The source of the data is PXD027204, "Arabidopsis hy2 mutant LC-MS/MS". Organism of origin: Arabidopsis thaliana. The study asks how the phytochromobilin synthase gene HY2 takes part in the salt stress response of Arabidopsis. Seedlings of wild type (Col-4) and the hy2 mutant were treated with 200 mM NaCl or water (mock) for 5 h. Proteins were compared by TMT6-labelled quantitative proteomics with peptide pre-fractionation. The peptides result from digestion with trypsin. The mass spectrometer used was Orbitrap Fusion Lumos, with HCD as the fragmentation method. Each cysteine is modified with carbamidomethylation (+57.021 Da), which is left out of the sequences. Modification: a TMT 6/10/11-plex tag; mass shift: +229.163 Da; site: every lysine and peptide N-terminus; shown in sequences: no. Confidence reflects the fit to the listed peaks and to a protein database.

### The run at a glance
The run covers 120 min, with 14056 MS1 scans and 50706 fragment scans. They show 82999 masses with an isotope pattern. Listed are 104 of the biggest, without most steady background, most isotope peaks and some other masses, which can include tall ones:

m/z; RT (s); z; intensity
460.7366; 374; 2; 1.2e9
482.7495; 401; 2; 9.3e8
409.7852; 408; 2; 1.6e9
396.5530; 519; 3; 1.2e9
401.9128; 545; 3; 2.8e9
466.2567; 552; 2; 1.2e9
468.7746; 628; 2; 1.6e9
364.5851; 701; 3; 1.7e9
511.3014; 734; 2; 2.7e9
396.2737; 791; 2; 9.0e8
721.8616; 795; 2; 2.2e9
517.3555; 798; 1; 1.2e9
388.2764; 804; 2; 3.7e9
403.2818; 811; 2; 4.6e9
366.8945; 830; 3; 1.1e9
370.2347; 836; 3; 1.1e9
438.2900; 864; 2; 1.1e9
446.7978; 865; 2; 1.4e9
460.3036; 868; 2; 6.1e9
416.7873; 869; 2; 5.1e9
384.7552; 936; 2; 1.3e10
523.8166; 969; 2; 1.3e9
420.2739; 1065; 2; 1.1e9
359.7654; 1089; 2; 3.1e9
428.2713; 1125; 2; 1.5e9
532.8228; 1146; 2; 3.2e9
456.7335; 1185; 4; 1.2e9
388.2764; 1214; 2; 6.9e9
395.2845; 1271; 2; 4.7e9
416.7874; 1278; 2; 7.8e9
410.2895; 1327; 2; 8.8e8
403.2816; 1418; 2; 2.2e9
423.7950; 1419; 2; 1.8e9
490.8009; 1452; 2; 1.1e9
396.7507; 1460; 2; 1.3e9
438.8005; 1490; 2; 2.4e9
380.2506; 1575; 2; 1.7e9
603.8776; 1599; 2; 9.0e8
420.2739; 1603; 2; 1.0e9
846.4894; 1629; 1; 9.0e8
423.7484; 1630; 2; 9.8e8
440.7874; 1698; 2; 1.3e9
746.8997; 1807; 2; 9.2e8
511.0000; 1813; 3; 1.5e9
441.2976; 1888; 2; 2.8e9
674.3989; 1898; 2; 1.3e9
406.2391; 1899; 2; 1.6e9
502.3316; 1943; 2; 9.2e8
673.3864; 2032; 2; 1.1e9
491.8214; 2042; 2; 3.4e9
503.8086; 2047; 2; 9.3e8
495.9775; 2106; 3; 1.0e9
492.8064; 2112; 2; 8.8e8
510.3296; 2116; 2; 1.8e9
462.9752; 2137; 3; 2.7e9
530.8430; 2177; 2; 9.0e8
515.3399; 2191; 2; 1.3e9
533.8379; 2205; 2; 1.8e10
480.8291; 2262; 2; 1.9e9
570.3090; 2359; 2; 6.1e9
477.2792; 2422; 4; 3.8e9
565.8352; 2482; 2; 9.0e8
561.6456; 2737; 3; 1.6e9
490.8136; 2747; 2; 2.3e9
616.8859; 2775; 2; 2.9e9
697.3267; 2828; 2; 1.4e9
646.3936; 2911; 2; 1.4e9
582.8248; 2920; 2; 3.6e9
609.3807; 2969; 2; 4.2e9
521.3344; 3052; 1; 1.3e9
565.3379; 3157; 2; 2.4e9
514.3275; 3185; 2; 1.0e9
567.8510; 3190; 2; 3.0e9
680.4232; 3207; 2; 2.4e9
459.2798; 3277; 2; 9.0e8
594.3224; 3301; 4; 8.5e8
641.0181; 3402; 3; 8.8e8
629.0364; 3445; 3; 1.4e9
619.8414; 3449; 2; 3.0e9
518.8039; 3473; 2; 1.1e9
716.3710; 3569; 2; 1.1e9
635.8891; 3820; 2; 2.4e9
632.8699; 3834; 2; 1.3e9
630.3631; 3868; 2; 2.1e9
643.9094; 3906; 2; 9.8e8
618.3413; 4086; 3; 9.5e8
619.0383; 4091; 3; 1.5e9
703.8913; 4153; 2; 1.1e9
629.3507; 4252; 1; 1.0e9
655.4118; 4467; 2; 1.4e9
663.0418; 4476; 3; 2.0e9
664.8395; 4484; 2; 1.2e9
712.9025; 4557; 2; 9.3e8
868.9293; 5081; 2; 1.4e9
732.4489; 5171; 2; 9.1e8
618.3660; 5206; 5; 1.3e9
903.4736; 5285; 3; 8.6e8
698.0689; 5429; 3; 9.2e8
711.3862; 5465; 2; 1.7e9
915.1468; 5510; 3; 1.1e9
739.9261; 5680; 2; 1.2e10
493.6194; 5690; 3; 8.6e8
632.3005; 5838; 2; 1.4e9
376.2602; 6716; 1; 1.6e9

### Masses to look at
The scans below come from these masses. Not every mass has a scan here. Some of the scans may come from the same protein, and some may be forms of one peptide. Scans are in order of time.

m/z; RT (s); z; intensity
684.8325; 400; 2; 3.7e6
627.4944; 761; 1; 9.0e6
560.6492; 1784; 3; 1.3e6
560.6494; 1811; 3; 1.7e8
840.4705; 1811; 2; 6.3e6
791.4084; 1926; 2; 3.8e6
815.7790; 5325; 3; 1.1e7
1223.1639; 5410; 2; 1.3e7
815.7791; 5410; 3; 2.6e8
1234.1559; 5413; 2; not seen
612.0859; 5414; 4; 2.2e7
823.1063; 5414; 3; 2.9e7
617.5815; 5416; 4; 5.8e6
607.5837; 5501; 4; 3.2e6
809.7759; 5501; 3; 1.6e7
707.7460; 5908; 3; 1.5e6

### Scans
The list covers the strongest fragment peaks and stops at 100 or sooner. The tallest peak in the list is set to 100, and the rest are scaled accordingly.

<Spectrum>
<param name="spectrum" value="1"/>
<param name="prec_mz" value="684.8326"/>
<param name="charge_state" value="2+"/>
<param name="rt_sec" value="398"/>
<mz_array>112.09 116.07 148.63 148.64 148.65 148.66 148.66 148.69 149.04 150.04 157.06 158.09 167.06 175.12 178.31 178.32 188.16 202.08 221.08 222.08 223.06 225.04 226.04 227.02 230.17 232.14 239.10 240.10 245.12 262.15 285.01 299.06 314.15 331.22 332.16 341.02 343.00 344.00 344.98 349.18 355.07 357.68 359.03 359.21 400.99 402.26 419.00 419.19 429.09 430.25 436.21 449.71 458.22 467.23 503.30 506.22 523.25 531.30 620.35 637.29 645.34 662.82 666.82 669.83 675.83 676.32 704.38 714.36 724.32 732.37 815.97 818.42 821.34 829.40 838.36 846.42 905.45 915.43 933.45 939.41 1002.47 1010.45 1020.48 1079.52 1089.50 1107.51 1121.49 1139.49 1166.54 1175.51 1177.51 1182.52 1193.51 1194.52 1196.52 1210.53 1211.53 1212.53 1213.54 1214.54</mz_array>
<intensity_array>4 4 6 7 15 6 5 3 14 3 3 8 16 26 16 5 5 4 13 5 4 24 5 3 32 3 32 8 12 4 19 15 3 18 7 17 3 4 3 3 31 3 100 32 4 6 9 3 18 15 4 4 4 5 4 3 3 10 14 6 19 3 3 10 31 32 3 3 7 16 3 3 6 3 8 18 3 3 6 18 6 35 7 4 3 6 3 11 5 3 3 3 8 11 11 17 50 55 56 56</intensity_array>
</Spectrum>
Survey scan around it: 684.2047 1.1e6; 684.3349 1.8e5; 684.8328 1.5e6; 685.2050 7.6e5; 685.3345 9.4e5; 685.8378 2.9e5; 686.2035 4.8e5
Peak identities: 175.12 [y1], 262.15 [y2], 349.18 [y3], 436.21 [y4], 523.25 [y5], 637.29 [y6], 724.32 [y7], 838.36 [y8], 939.41 [y9], 1010.45 [y10], 359.21 [b1], 430.25 [b2], 531.30 [b3], 645.34 [b4], 732.37 [b5], 846.42 [b6], 933.45 [b7], 1020.48 [b8], 1107.51 [b9], 158.09 [y1-NH3], 245.12 [y2-NH3], 332.16 [y3-NH3], 419.19 [y4-NH3], 506.22 [y5-NH3], 821.34 [y8-NH3], 714.36 [b5-H2O], 829.40 [b6-NH3], 915.43 [b7-H2O], 1002.47 [b8-H2O], 1089.50 [b9-H2O], 1177.51 [b10-NH3], 331.22 [a1], 402.26 [a2], 503.30 [a3], 704.38 [a5], 818.42 [a6], 905.45 [a7], 1079.52 [a9], 675.83 [prec-H2O^2], 676.32 [prec-NH3^2], 112.09 [imm(R-NH3)], 230.17 [whole tag]
First choice: EATNSNSSSSR
How sure: 99%

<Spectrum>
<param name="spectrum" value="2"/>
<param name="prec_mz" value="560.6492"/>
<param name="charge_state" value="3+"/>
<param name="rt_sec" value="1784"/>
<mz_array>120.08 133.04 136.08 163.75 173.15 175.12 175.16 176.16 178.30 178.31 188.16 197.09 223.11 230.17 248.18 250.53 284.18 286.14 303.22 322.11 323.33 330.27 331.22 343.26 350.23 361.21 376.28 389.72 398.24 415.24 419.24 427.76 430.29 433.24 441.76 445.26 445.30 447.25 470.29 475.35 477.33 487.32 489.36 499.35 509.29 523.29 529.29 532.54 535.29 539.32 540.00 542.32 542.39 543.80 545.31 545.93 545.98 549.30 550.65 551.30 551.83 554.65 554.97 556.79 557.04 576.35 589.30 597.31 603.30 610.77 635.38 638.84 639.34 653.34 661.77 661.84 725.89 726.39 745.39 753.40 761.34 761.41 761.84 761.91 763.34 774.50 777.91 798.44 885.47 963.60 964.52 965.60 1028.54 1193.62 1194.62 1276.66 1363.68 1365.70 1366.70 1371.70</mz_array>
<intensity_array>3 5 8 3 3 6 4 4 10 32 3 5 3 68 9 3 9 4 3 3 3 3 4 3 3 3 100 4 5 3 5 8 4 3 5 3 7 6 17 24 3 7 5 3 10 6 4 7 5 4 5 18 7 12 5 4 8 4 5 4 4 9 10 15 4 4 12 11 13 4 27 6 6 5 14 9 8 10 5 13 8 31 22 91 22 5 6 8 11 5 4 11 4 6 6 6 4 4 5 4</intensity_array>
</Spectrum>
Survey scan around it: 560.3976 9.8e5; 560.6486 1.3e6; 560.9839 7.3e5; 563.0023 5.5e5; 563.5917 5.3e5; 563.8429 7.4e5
Peak identities: 376.28 [y1], 475.35 [y2], 635.38 [y3], 798.44 [y4], 885.47 [y5], 1193.62 [y8], 597.31 [y8^2], 331.22 [b1], 487.32 [b2], 398.24 [b5^2], 441.76 [b6^2], 523.29 [b7^2], 603.30 [b8^2], 470.29 [b2-NH3], 284.18 [b3-NH3^2], 389.72 [b5-NH3^2], 433.24 [b6-NH3^2], 1028.54 [b7-NH3], 303.22 [a1], 554.65 [prec-H2O^3], 554.97 [prec-NH3^3], 133.04 [imm(C(cam))], 136.08 [imm(Y)], 230.17 [whole tag], 1194.62 [y8+i]
First choice: TRPPNSYCVK
How sure: 99%

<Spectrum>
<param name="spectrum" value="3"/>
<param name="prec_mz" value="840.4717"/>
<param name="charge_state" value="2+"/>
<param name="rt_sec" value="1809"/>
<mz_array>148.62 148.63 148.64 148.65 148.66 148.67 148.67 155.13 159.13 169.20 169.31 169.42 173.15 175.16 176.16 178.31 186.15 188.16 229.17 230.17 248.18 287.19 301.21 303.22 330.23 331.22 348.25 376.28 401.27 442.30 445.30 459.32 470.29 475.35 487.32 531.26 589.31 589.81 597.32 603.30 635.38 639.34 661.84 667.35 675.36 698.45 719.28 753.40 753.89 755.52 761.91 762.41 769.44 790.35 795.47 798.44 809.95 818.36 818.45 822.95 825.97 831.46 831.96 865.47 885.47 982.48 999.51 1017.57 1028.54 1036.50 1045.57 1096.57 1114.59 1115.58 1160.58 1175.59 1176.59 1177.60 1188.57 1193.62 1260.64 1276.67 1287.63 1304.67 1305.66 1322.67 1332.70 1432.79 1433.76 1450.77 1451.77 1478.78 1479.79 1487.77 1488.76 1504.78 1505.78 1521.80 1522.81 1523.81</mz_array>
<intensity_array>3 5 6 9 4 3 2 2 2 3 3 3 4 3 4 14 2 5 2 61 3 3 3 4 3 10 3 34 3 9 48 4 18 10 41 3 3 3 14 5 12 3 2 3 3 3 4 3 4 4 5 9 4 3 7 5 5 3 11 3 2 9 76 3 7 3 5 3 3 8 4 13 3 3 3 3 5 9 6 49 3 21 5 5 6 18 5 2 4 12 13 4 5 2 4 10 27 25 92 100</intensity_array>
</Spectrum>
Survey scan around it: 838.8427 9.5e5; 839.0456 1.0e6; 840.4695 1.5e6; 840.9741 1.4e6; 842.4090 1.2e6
Same neutral mass as scan 2, in a different charge state and at about the same time. Shared peaks include scan 2's b8^2, y1, y2, y3, y4, y5, y8 and y8^2.
Peak identities: 376.28 [y1], 475.35 [y2], 635.38 [y3], 798.44 [y4], 885.47 [y5], 999.51 [y6], 1096.57 [y7], 1193.62 [y8], 597.32 [y8^2], 675.36 [y9^2], 331.22 [b1], 487.32 [b2], 795.47 [b5], 1045.57 [b7], 603.30 [b8^2], 1304.67 [b9], 982.48 [y6-NH3], 1176.59 [y8-NH3], 1332.70 [y9-NH3], 470.29 [b2-NH3], 865.47 [b6-NH3], 1028.54 [b7-NH3], 1188.57 [b8-NH3], 1287.63 [b9-NH3], 303.22 [a1], 459.32 [a2], 1017.57 [a7], 1276.67 [a9], 831.46 [prec-H2O^2], 831.96 [prec-NH3^2], 719.28 [internal PPNSYC], 230.17 [whole tag], 1305.66 [b9+i]
First choice: TRPPNSYCVK
How sure: 99%

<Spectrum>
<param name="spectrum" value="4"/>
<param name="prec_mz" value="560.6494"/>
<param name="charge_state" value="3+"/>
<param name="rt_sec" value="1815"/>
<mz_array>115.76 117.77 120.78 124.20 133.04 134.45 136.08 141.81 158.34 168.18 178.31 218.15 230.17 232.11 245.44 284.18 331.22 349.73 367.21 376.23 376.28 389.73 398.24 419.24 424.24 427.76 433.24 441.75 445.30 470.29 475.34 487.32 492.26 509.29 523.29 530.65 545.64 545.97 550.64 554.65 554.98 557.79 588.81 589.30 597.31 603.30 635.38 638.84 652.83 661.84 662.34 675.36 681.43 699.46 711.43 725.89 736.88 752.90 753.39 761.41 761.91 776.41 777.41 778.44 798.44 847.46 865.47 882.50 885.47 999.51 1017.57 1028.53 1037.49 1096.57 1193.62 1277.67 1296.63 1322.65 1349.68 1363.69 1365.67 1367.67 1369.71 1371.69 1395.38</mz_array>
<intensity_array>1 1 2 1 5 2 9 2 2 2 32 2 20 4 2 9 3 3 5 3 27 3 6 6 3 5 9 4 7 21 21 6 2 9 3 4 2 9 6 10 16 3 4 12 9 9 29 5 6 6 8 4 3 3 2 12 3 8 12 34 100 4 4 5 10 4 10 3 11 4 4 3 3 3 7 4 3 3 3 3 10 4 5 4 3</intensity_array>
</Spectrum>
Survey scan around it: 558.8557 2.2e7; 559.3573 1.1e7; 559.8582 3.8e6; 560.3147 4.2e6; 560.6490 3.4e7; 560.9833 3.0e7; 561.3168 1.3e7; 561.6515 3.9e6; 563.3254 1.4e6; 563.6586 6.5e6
The same precursor as scan 2. The peaks in common include scan 2's b8^2, y1, y2, y3, y4, y5, y8 and y8^2.
Peak identities: 376.28 [y1], 475.34 [y2], 635.38 [y3], 798.44 [y4], 885.47 [y5], 999.51 [y6], 1096.57 [y7], 1193.62 [y8], 597.31 [y8^2], 675.36 [y9^2], 331.22 [b1], 487.32 [b2], 681.43 [b4], 398.24 [b5^2], 882.50 [b6], 441.75 [b6^2], 523.29 [b7^2], 603.30 [b8^2], 652.83 [b9^2], 588.81 [y8-NH3^2], 470.29 [b2-NH3], 284.18 [b3-NH3^2], 778.44 [b5-NH3], 389.73 [b5-NH3^2], 865.47 [b6-NH3], 433.24 [b6-NH3^2], 1028.53 [b7-NH3], 554.65 [prec-H2O^3], 554.98 [prec-NH3^3], 133.04 [imm(C(cam))], 136.08 [imm(Y)], 230.17 [whole tag]
First choice: TRPPNSYCVK
How sure: 99%

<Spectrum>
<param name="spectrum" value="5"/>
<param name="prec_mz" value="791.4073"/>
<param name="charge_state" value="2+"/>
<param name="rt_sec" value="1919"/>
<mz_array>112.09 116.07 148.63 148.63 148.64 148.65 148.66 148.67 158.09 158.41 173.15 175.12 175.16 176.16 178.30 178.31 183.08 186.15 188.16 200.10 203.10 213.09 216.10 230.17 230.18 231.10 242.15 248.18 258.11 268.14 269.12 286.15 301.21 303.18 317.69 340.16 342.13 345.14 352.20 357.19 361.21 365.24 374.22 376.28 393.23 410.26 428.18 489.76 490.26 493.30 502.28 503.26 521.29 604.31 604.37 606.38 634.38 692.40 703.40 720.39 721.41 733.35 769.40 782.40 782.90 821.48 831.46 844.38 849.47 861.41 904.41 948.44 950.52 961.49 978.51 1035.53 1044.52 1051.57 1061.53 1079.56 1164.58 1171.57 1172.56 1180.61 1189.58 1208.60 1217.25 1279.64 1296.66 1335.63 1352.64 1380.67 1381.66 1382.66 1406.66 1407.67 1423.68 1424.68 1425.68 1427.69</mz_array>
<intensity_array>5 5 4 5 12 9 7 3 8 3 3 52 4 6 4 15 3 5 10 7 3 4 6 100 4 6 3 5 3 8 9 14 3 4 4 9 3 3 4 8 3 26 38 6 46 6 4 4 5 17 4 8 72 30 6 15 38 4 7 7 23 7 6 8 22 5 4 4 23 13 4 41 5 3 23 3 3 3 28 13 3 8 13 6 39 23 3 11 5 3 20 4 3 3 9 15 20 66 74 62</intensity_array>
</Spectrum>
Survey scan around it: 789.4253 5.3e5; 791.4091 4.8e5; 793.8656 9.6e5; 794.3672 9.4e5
Peak identities: 175.12 [y1], 303.18 [y2], 374.22 [y3], 503.26 [y4], 604.31 [y5], 733.35 [y6], 861.41 [y7], 948.44 [y8], 1061.53 [y9], 1189.58 [y10], 393.23 [b1], 521.29 [b2], 634.38 [b3], 721.41 [b4], 849.47 [b5], 978.51 [b6], 1079.56 [b7], 1208.60 [b8], 1279.64 [b9], 158.09 [y1-NH3], 286.15 [y2-NH3], 357.19 [y3-NH3], 844.38 [y7-NH3], 1171.57 [y10-H2O], 1172.56 [y10-NH3], 703.40 [b4-H2O], 831.46 [b5-H2O], 365.24 [a1], 493.30 [a2], 606.38 [a3], 821.48 [a5], 950.52 [a6], 1051.57 [a7], 1180.61 [a8], 782.40 [prec-H2O^2], 782.90 [prec-NH3^2], 200.10 [internal AQ], 203.10 [internal ET-CO], 213.09 [internal ET-H2O], 216.10 [internal SQ], 231.10 [internal ET], 242.15 [internal QI], 258.11 [internal QE], 345.14 [internal SQE], 112.09 [imm(R-NH3)], 230.17 [whole tag]
First choice: YQISQETEAQR
How sure: 99%

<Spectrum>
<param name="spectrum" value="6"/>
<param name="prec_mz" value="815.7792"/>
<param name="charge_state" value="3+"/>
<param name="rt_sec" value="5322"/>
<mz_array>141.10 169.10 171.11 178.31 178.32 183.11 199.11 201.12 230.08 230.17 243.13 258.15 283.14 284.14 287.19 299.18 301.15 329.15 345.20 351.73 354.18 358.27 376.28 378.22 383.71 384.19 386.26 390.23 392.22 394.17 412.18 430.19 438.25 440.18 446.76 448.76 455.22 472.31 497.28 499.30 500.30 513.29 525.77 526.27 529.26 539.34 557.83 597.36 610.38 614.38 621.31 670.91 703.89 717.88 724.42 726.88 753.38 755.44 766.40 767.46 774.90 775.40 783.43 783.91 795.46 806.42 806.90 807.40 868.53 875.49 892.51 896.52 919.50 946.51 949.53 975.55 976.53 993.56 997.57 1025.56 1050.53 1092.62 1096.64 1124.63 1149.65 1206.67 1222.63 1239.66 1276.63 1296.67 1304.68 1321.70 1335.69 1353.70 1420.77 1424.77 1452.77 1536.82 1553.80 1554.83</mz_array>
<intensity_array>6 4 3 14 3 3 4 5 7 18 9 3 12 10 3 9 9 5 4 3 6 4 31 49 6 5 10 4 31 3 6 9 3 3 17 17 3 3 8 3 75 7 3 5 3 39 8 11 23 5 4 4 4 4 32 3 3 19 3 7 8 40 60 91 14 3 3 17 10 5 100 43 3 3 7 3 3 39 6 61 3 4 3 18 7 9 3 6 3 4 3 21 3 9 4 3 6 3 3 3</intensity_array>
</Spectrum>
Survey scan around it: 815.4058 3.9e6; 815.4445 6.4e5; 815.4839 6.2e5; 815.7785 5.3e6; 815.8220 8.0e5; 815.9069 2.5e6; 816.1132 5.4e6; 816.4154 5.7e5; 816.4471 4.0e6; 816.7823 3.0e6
Peak identities: 376.28 [y1], 539.34 [y2], 610.38 [y3], 724.42 [y4], 795.46 [y5], 892.51 [y6], 446.76 [y6^2], 993.56 [y7], 497.28 [y7^2], 1092.62 [y8], 1149.65 [y9], 1206.67 [y10], 1321.70 [y11], 1420.77 [y12], 287.19 [b1], 386.26 [b2], 500.30 [b3], 597.36 [b4], 783.43 [b5], 896.52 [b6], 1025.56 [b7], 1124.63 [b8], 1239.66 [b9], 1296.67 [b10], 1353.70 [b11], 1452.77 [b12], 875.49 [y6-NH3], 438.25 [y6-NH3^2], 975.55 [y7-H2O], 976.53 [y7-NH3], 766.40 [b5-NH3], 1222.63 [b9-NH3], 1335.69 [b11-H2O], 358.27 [a2], 472.31 [a3], 755.44 [a5], 868.53 [a6], 997.57 [a7], 1096.64 [a8], 1424.77 [a12], 141.10 [internal PA-CO], 169.10 [internal PA], 171.11 [internal TP-CO], 183.11 [internal VT-H2O], 199.11 [internal TP], 201.12 [internal VT], 230.08 [internal DGG], 243.13 [internal IE], 258.15 [internal GVT], 283.14 [internal PAN], 284.14 [internal PW], 329.15 [internal VDGG], 354.18 [internal PANA], 384.19 [internal TPAN], 526.27 [internal PWIE], 230.17 [whole tag]
First choice: GVNPWIEVDGGVTPANAYK
How sure: 99%

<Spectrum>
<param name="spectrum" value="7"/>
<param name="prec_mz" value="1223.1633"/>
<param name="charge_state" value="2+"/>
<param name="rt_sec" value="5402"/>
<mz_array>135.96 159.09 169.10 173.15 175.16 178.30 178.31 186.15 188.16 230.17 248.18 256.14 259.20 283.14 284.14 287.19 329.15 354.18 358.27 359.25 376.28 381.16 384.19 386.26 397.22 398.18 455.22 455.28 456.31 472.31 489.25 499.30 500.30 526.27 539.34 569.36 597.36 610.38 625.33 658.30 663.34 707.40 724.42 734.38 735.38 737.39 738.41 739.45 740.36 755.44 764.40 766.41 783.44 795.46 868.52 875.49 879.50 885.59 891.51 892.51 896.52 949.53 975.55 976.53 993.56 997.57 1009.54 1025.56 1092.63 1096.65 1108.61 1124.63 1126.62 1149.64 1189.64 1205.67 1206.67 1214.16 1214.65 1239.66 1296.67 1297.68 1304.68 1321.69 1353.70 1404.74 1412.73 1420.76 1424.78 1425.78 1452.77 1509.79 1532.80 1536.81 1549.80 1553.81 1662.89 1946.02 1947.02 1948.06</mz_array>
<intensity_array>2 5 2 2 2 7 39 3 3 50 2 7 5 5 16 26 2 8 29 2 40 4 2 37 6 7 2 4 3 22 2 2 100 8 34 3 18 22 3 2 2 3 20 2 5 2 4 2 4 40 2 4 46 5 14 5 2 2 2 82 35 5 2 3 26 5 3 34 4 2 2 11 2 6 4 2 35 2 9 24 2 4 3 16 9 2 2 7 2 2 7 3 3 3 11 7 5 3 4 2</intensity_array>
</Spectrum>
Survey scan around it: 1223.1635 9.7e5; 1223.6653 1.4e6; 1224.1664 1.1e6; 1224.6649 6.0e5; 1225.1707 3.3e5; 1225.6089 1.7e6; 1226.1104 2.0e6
Same neutral mass as scan 6, in a different charge state. The peaks in common include that scan's y5, y6, y7, y8, y9, y10, y11 and y12.
Peak identities: 376.28 [y1], 539.34 [y2], 610.38 [y3], 724.42 [y4], 795.46 [y5], 892.51 [y6], 993.56 [y7], 1092.63 [y8], 1149.64 [y9], 1206.67 [y10], 1321.69 [y11], 1420.76 [y12], 1549.80 [y13], 1662.89 [y14], 1946.02 [y16], 287.19 [b1], 386.26 [b2], 500.30 [b3], 597.36 [b4], 783.44 [b5], 896.52 [b6], 1025.56 [b7], 1124.63 [b8], 1239.66 [b9], 1296.67 [b10], 1353.70 [b11], 1452.77 [b12], 1553.81 [b13], 359.25 [y1-NH3], 707.40 [y4-NH3], 875.49 [y6-NH3], 975.55 [y7-H2O], 976.53 [y7-NH3], 1189.64 [y10-NH3], 1304.68 [y11-NH3], 766.41 [b5-NH3], 879.50 [b6-NH3], 259.20 [a1], 358.27 [a2], 472.31 [a3], 569.36 [a4], 755.44 [a5], 868.52 [a6], 997.57 [a7], 1424.78 [a12], 1214.16 [prec-H2O^2], 1214.65 [prec-NH3^2], 169.10 [internal PA], 256.14 [internal PW-CO], 283.14 [internal PAN], 284.14 [internal PW], 329.15 [internal VDGG], 354.18 [internal PANA], 384.19 [internal TPAN], 397.22 [internal PWI], 398.18 [internal NPW], 526.27 [internal PWIE], 625.33 [internal PWIEV], 740.36 [internal PWIEVD], 159.09 [imm(W)], 230.17 [whole tag], 1425.78 [a12+i], 1947.02 [y16+i]
First choice: GVNPWIEVDGGVTPANAYK
How sure: 99%

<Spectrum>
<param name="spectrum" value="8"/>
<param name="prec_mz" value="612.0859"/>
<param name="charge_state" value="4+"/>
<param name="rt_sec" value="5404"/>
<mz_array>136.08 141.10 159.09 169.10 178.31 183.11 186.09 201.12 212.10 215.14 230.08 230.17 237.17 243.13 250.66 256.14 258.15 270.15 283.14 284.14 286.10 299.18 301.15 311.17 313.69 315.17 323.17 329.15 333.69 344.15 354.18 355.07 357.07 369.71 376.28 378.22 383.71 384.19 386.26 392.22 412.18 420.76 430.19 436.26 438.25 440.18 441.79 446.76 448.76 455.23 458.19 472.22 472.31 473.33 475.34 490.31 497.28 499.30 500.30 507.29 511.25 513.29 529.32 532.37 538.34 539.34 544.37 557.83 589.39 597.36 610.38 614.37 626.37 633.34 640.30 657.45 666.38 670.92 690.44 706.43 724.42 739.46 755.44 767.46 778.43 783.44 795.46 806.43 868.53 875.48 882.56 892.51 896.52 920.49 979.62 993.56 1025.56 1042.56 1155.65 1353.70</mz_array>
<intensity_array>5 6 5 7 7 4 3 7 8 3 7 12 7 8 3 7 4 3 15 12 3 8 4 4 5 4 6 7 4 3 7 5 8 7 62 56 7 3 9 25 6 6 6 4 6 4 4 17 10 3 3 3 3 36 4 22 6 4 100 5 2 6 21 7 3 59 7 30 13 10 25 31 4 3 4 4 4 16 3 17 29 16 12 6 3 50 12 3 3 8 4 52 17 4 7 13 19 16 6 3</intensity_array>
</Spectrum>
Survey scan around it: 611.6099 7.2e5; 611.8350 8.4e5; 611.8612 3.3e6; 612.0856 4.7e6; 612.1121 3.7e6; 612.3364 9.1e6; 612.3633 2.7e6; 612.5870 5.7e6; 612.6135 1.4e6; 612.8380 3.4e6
Same neutral mass as scan 6, in a different charge state. The peaks in common include scan 6's y2, y3, y4, y5, y6, y6^2, y7 and y7^2.
Peak identities: 376.28 [y1], 539.34 [y2], 610.38 [y3], 724.42 [y4], 795.46 [y5], 892.51 [y6], 446.76 [y6^2], 993.56 [y7], 497.28 [y7^2], 386.26 [b2], 500.30 [b3], 597.36 [b4], 783.44 [b5], 896.52 [b6], 1025.56 [b7], 1353.70 [b11], 778.43 [y5-NH3], 875.48 [y6-NH3], 438.25 [y6-NH3^2], 472.31 [a3], 755.44 [a5], 868.53 [a6], 141.10 [internal PA-CO], 169.10 [internal PA], 183.11 [internal VT-H2O], 186.09 [internal AN], 201.12 [internal VT], 212.10 [internal NP], 215.14 [internal IE-CO], 230.08 [internal DGG], 243.13 [internal IE], 256.14 [internal PW-CO], 258.15 [internal GVT], 270.15 [internal TPA], 283.14 [internal PAN], 284.14 [internal PW], 311.17 [internal VNP], 315.17 [internal GGVT], 329.15 [internal VDGG], 344.15 [internal EVD], 354.18 [internal PANA], 384.19 [internal TPAN], 136.08 [imm(Y)], 159.09 [imm(W)], 230.17 [whole tag]
First choice: GVNPWIEVDGGVTPANAYK
How sure: 99%
Another precursor seems to contribute: VAEPLTSDLPNVPPQLAPK, charge 4, m/z 611.86; its peaks: 473.33 [y2], 529.32 [b3], 544.37 [y3], 626.37 [b4], 657.45 [y4], 739.46 [b5], 882.56 [y6], 979.62 [y7], 1042.56 [b8], 1155.65 [b9]

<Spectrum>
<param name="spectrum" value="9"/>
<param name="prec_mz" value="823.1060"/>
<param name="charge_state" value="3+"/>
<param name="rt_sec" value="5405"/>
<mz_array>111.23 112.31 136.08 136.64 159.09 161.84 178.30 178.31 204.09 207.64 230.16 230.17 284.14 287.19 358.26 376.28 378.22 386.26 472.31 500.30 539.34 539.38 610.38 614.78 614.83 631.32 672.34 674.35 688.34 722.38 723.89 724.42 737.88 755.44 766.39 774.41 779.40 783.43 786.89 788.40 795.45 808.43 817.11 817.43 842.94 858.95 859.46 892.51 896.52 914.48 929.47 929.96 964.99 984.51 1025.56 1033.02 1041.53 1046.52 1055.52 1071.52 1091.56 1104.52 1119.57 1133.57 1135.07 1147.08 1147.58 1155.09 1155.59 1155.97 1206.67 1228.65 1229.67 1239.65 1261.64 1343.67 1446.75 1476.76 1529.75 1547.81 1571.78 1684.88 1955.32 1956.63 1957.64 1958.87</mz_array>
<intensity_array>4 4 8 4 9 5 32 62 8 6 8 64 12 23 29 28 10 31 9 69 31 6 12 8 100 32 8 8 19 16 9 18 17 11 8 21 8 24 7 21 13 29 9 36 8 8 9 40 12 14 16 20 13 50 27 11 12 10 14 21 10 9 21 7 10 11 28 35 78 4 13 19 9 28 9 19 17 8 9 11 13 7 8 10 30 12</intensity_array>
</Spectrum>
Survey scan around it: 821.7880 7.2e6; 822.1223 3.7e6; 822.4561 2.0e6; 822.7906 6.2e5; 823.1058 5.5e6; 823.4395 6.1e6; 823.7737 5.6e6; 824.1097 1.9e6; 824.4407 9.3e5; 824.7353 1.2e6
Against scan 6, the neutral mass is about 21.98 Da heavier. Shared peaks include that scan's b7, y1, y2, y3, y4, y5, y6 and y10. Shifted by that mass: that scan's b9 to 1261.64, y11 to 1343.67.
Peak identities: 376.28 [y1], 539.34 [y2], 610.38 [y3], 724.42 [y4], 795.45 [y5], 892.51 [y6], 1206.67 [y10], 1343.67 [y11], 672.34 [y11^2], 1571.78 [y13], 1684.88 [y14], 842.94 [y14^2], 984.51 [y16^2], 1041.53 [y17^2], 287.19 [b1], 386.26 [b2], 500.30 [b3], 783.43 [b5], 896.52 [b6], 1025.56 [b7], 1261.64 [b9], 1033.02 [y17-NH3^2], 358.26 [a2], 472.31 [a3], 755.44 [a5], 817.43 [prec-NH3^3], 136.08 [imm(Y)], 159.09 [imm(W)], 230.17 [whole tag]
First choice: GVNPWIEVDGGVTPANAYK with a sodium ion in place of a proton (+21.982 Da); the site is not settled
How sure: 90%

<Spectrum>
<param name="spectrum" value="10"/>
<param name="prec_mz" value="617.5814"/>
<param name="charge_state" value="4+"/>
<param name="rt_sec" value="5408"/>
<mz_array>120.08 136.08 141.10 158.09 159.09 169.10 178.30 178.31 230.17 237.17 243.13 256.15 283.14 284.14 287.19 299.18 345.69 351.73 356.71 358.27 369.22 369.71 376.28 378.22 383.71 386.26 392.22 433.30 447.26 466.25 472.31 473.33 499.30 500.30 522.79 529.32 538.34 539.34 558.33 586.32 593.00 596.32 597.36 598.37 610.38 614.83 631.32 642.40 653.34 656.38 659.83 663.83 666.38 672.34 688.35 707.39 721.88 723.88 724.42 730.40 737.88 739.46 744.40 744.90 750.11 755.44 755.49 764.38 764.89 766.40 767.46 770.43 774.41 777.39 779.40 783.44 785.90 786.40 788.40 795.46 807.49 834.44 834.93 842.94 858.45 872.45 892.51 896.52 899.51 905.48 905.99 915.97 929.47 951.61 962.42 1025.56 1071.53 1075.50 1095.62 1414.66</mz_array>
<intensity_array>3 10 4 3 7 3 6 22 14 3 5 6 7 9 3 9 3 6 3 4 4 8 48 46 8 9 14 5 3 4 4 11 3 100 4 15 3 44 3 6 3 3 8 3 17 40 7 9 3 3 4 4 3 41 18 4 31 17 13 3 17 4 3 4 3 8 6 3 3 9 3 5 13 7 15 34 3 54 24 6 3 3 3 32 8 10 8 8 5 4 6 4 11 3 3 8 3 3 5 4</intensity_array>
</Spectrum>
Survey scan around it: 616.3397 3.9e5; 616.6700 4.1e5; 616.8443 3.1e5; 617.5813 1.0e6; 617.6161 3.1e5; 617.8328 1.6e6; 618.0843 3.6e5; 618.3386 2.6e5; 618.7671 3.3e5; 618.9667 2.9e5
The same neutral mass and time as scan 9, whose b7, y2, y3, y4, y5, y6, y11^2 and y14^2 recur. So this is probably the same peptide, though this scan can't settle it alone.
Peak identities: none
First choice: unidentified

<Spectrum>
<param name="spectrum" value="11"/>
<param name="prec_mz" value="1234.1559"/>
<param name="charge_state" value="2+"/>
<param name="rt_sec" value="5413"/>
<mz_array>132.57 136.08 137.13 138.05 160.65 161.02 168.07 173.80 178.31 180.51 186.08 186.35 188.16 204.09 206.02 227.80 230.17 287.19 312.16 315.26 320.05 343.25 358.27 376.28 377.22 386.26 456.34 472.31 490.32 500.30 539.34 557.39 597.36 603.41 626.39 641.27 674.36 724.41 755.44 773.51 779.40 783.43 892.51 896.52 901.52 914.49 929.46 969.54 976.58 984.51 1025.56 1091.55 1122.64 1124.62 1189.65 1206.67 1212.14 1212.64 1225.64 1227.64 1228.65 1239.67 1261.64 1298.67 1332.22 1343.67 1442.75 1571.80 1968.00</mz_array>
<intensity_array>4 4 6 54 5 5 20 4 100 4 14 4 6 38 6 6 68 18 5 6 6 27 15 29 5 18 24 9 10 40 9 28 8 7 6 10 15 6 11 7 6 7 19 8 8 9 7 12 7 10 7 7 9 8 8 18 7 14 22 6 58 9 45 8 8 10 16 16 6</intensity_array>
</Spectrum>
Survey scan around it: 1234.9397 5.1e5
Same neutral mass as scan 9, in a different charge state and at about the same time. The peaks in common include that scan's y1, y2, y4, y6, y10, y11, y13 and y16^2.
Peak identities: 376.28 [y1], 539.34 [y2], 724.41 [y4], 892.51 [y6], 1206.67 [y10], 1343.67 [y11], 1442.75 [y12], 1571.80 [y13], 1968.00 [y16], 984.51 [y16^2], 287.19 [b1], 386.26 [b2], 500.30 [b3], 597.36 [b4], 783.43 [b5], 896.52 [b6], 1025.56 [b7], 1124.62 [b8], 1261.64 [b9], 1189.65 [y10-NH3], 358.27 [a2], 472.31 [a3], 755.44 [a5], 1225.64 [prec-NH3^2], 136.08 [imm(Y)], 230.17 [whole tag]
First choice: GVNPWIEVDGGVTPANAYK + a sodium ion in place of a proton (+21.982 Da) (site open)
How sure: 90%

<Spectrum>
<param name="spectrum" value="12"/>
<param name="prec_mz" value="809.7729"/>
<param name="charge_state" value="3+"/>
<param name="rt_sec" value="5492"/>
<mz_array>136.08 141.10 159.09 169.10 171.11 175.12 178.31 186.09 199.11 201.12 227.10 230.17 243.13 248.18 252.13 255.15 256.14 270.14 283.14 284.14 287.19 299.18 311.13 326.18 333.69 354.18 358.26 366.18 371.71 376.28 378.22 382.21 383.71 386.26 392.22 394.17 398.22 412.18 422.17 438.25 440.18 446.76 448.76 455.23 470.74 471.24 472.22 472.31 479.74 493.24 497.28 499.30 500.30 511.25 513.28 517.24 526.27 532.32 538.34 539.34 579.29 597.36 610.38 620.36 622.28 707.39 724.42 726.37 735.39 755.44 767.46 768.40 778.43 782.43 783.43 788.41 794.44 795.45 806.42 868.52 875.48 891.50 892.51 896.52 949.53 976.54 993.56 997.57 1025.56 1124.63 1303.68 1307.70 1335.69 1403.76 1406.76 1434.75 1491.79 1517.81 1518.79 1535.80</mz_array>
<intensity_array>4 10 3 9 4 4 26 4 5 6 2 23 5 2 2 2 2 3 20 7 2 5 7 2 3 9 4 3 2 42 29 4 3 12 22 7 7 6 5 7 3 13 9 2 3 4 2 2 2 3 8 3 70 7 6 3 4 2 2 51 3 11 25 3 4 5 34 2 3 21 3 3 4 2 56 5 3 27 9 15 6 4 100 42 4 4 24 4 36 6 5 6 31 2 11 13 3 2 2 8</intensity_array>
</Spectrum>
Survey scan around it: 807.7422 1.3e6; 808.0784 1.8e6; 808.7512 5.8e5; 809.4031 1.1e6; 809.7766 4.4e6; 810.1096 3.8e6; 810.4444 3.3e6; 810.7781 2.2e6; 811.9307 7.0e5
Relative to scan 7, this peptide measures about 18.02 Da lighter. Recurring here: scan 7's b8, y1, y2, y3, y4, y5, y6 and y7. Shifted by that mass: that scan's b11 to 1335.69, b12 to 1434.75, b13 to 1535.80, y11 to 1303.68.
Peak identities: 376.28 [y1], 539.34 [y2], 610.38 [y3], 724.42 [y4], 795.45 [y5], 892.51 [y6], 446.76 [y6^2], 993.56 [y7], 497.28 [y7^2], 1303.68 [y11], 287.19 [b1], 386.26 [b2], 500.30 [b3], 597.36 [b4], 783.43 [b5], 896.52 [b6], 1025.56 [b7], 1124.63 [b8], 1335.69 [b11], 1434.75 [b12], 1535.80 [b13], 707.39 [y4-NH3], 778.43 [y5-NH3], 875.48 [y6-NH3], 438.25 [y6-NH3^2], 976.54 [y7-NH3], 1517.81 [b13-H2O], 1518.79 [b13-NH3], 358.26 [a2], 472.31 [a3], 755.44 [a5], 868.52 [a6], 997.57 [a7], 1307.70 [a11], 1406.76 [a12], 141.10 [internal PA-CO], 169.10 [internal PA], 171.11 [internal TP-CO], 186.09 [internal AN], 199.11 [internal TP], 201.12 [internal VT], 243.13 [internal IE], 252.13 [internal TPA-H2O], 256.14 [internal PW-CO], 270.14 [internal TPA], 283.14 [internal PAN], 284.14 [internal PW], 311.13 [internal VD[Dehydrated]GG], 354.18 [internal PANA], 517.24 [internal PANAY], 526.27 [internal PWIE], 136.08 [imm(Y)], 159.09 [imm(W)], 230.17 [whole tag]
First choice: GVNPWIEVD[Dehydrated]GGVTPANAYK
How sure: 85%
Other possibilities: anything else (15%)

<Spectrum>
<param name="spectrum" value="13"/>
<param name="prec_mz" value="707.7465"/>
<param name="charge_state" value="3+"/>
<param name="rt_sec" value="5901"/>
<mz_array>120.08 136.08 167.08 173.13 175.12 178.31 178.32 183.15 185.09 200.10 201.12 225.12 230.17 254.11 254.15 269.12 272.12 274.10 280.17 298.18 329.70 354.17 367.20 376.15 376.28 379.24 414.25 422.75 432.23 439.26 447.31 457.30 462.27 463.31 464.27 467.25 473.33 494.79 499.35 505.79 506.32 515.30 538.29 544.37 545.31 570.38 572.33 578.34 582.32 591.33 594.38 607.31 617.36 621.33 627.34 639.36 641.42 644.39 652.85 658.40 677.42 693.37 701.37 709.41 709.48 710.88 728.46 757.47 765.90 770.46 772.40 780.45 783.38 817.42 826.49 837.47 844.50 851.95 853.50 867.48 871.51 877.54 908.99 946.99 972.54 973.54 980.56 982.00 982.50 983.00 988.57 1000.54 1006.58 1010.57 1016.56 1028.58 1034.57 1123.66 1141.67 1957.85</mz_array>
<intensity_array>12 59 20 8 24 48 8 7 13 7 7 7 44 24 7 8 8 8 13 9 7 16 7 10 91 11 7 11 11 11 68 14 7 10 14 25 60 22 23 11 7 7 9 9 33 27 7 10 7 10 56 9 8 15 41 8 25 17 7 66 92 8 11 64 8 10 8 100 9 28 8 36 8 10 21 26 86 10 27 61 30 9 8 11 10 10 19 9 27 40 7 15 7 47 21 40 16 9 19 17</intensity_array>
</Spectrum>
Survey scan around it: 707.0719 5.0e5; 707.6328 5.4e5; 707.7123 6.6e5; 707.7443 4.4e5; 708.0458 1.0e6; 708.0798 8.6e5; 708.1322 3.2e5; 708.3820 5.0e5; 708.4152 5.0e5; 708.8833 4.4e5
Peak identities: 376.28 [y1], 447.31 [y2], 594.38 [y3], 709.41 [y4], 780.45 [y5], 867.48 [y6], 980.56 [y7], 639.36 [y10^2], 432.23 [b2], 545.31 [b3], 658.40 [b4], 757.47 [b5], 844.50 [b6], 1028.58 [b8], 1141.67 [b9], 826.49 [b6-H2O], 1010.57 [b8-H2O], 1123.66 [b9-H2O], 254.11 [internal SPS-H2O], 272.12 [internal SPS], 274.10 [internal SAN[Deamidated]], 280.17 [internal PSI-H2O], 298.18 [internal PSI], 120.08 [imm(F)], 230.17 [whole tag]
First choice: SDIIVSPSILSAN[Deamidated]FAK
How sure: 99%

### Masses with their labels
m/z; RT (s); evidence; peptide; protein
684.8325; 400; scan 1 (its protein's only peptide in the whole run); EATNSNSSSSR; VQ22 (rests on one peptide)
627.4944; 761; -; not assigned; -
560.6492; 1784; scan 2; TRPPNSYCVK; MATH domain-containing protein (A0A654EPE4)
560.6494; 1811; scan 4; TRPPNSYCVK; MATH domain-containing protein (A0A654EPE4)
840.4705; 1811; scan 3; TRPPNSYCVK; MATH domain-containing protein (A0A654EPE4)
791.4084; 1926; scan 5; YQISQETEAQR; MATH domain-containing protein (A0A654EPE4)
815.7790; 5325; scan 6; GVNPWIEVDGGVTPANAYK; RPE
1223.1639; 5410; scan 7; GVNPWIEVDGGVTPANAYK; RPE
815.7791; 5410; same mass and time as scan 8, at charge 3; GVNPWIEVDGGVTPANAYK; RPE
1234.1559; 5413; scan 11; GVNPWIEVDGGVTPANAYK with a sodium ion in place of a proton (+21.982 Da) (unlocalised); RPE
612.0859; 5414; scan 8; GVNPWIEVDGGVTPANAYK; RPE
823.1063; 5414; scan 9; GVNPWIEVDGGVTPANAYK + a sodium ion in place of a proton (+21.982 Da) (site open); RPE
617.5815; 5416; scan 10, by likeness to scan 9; GVNPWIEVDGGVTPANAYK + a sodium ion in place of a proton (+21.982 Da) (site open); RPE
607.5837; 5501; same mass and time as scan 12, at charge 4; GVNPWIEVD[Dehydrated]GGVTPANAYK; RPE
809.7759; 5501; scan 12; GVNPWIEVD[Dehydrated]GGVTPANAYK; RPE
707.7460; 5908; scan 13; SDIIVSPSILSAN[Deamidated]FAK; RPE

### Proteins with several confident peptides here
- Scans 2, 3, 4 and 5: 2 peptides of MATH domain-containing protein (At1g58270, A0A654EPE4). These scans cover residues 91-100 and 182-192 of its 396 residues.
- Scans 6, 7, 8, 9, 11, 12 and 13: 2 peptides of Ribulose-5-phosphate-3-epimerase, chloroplastic (RPE, Q9SAU2). These scans cover residues 56-71 and 224-242 of its 281 residues.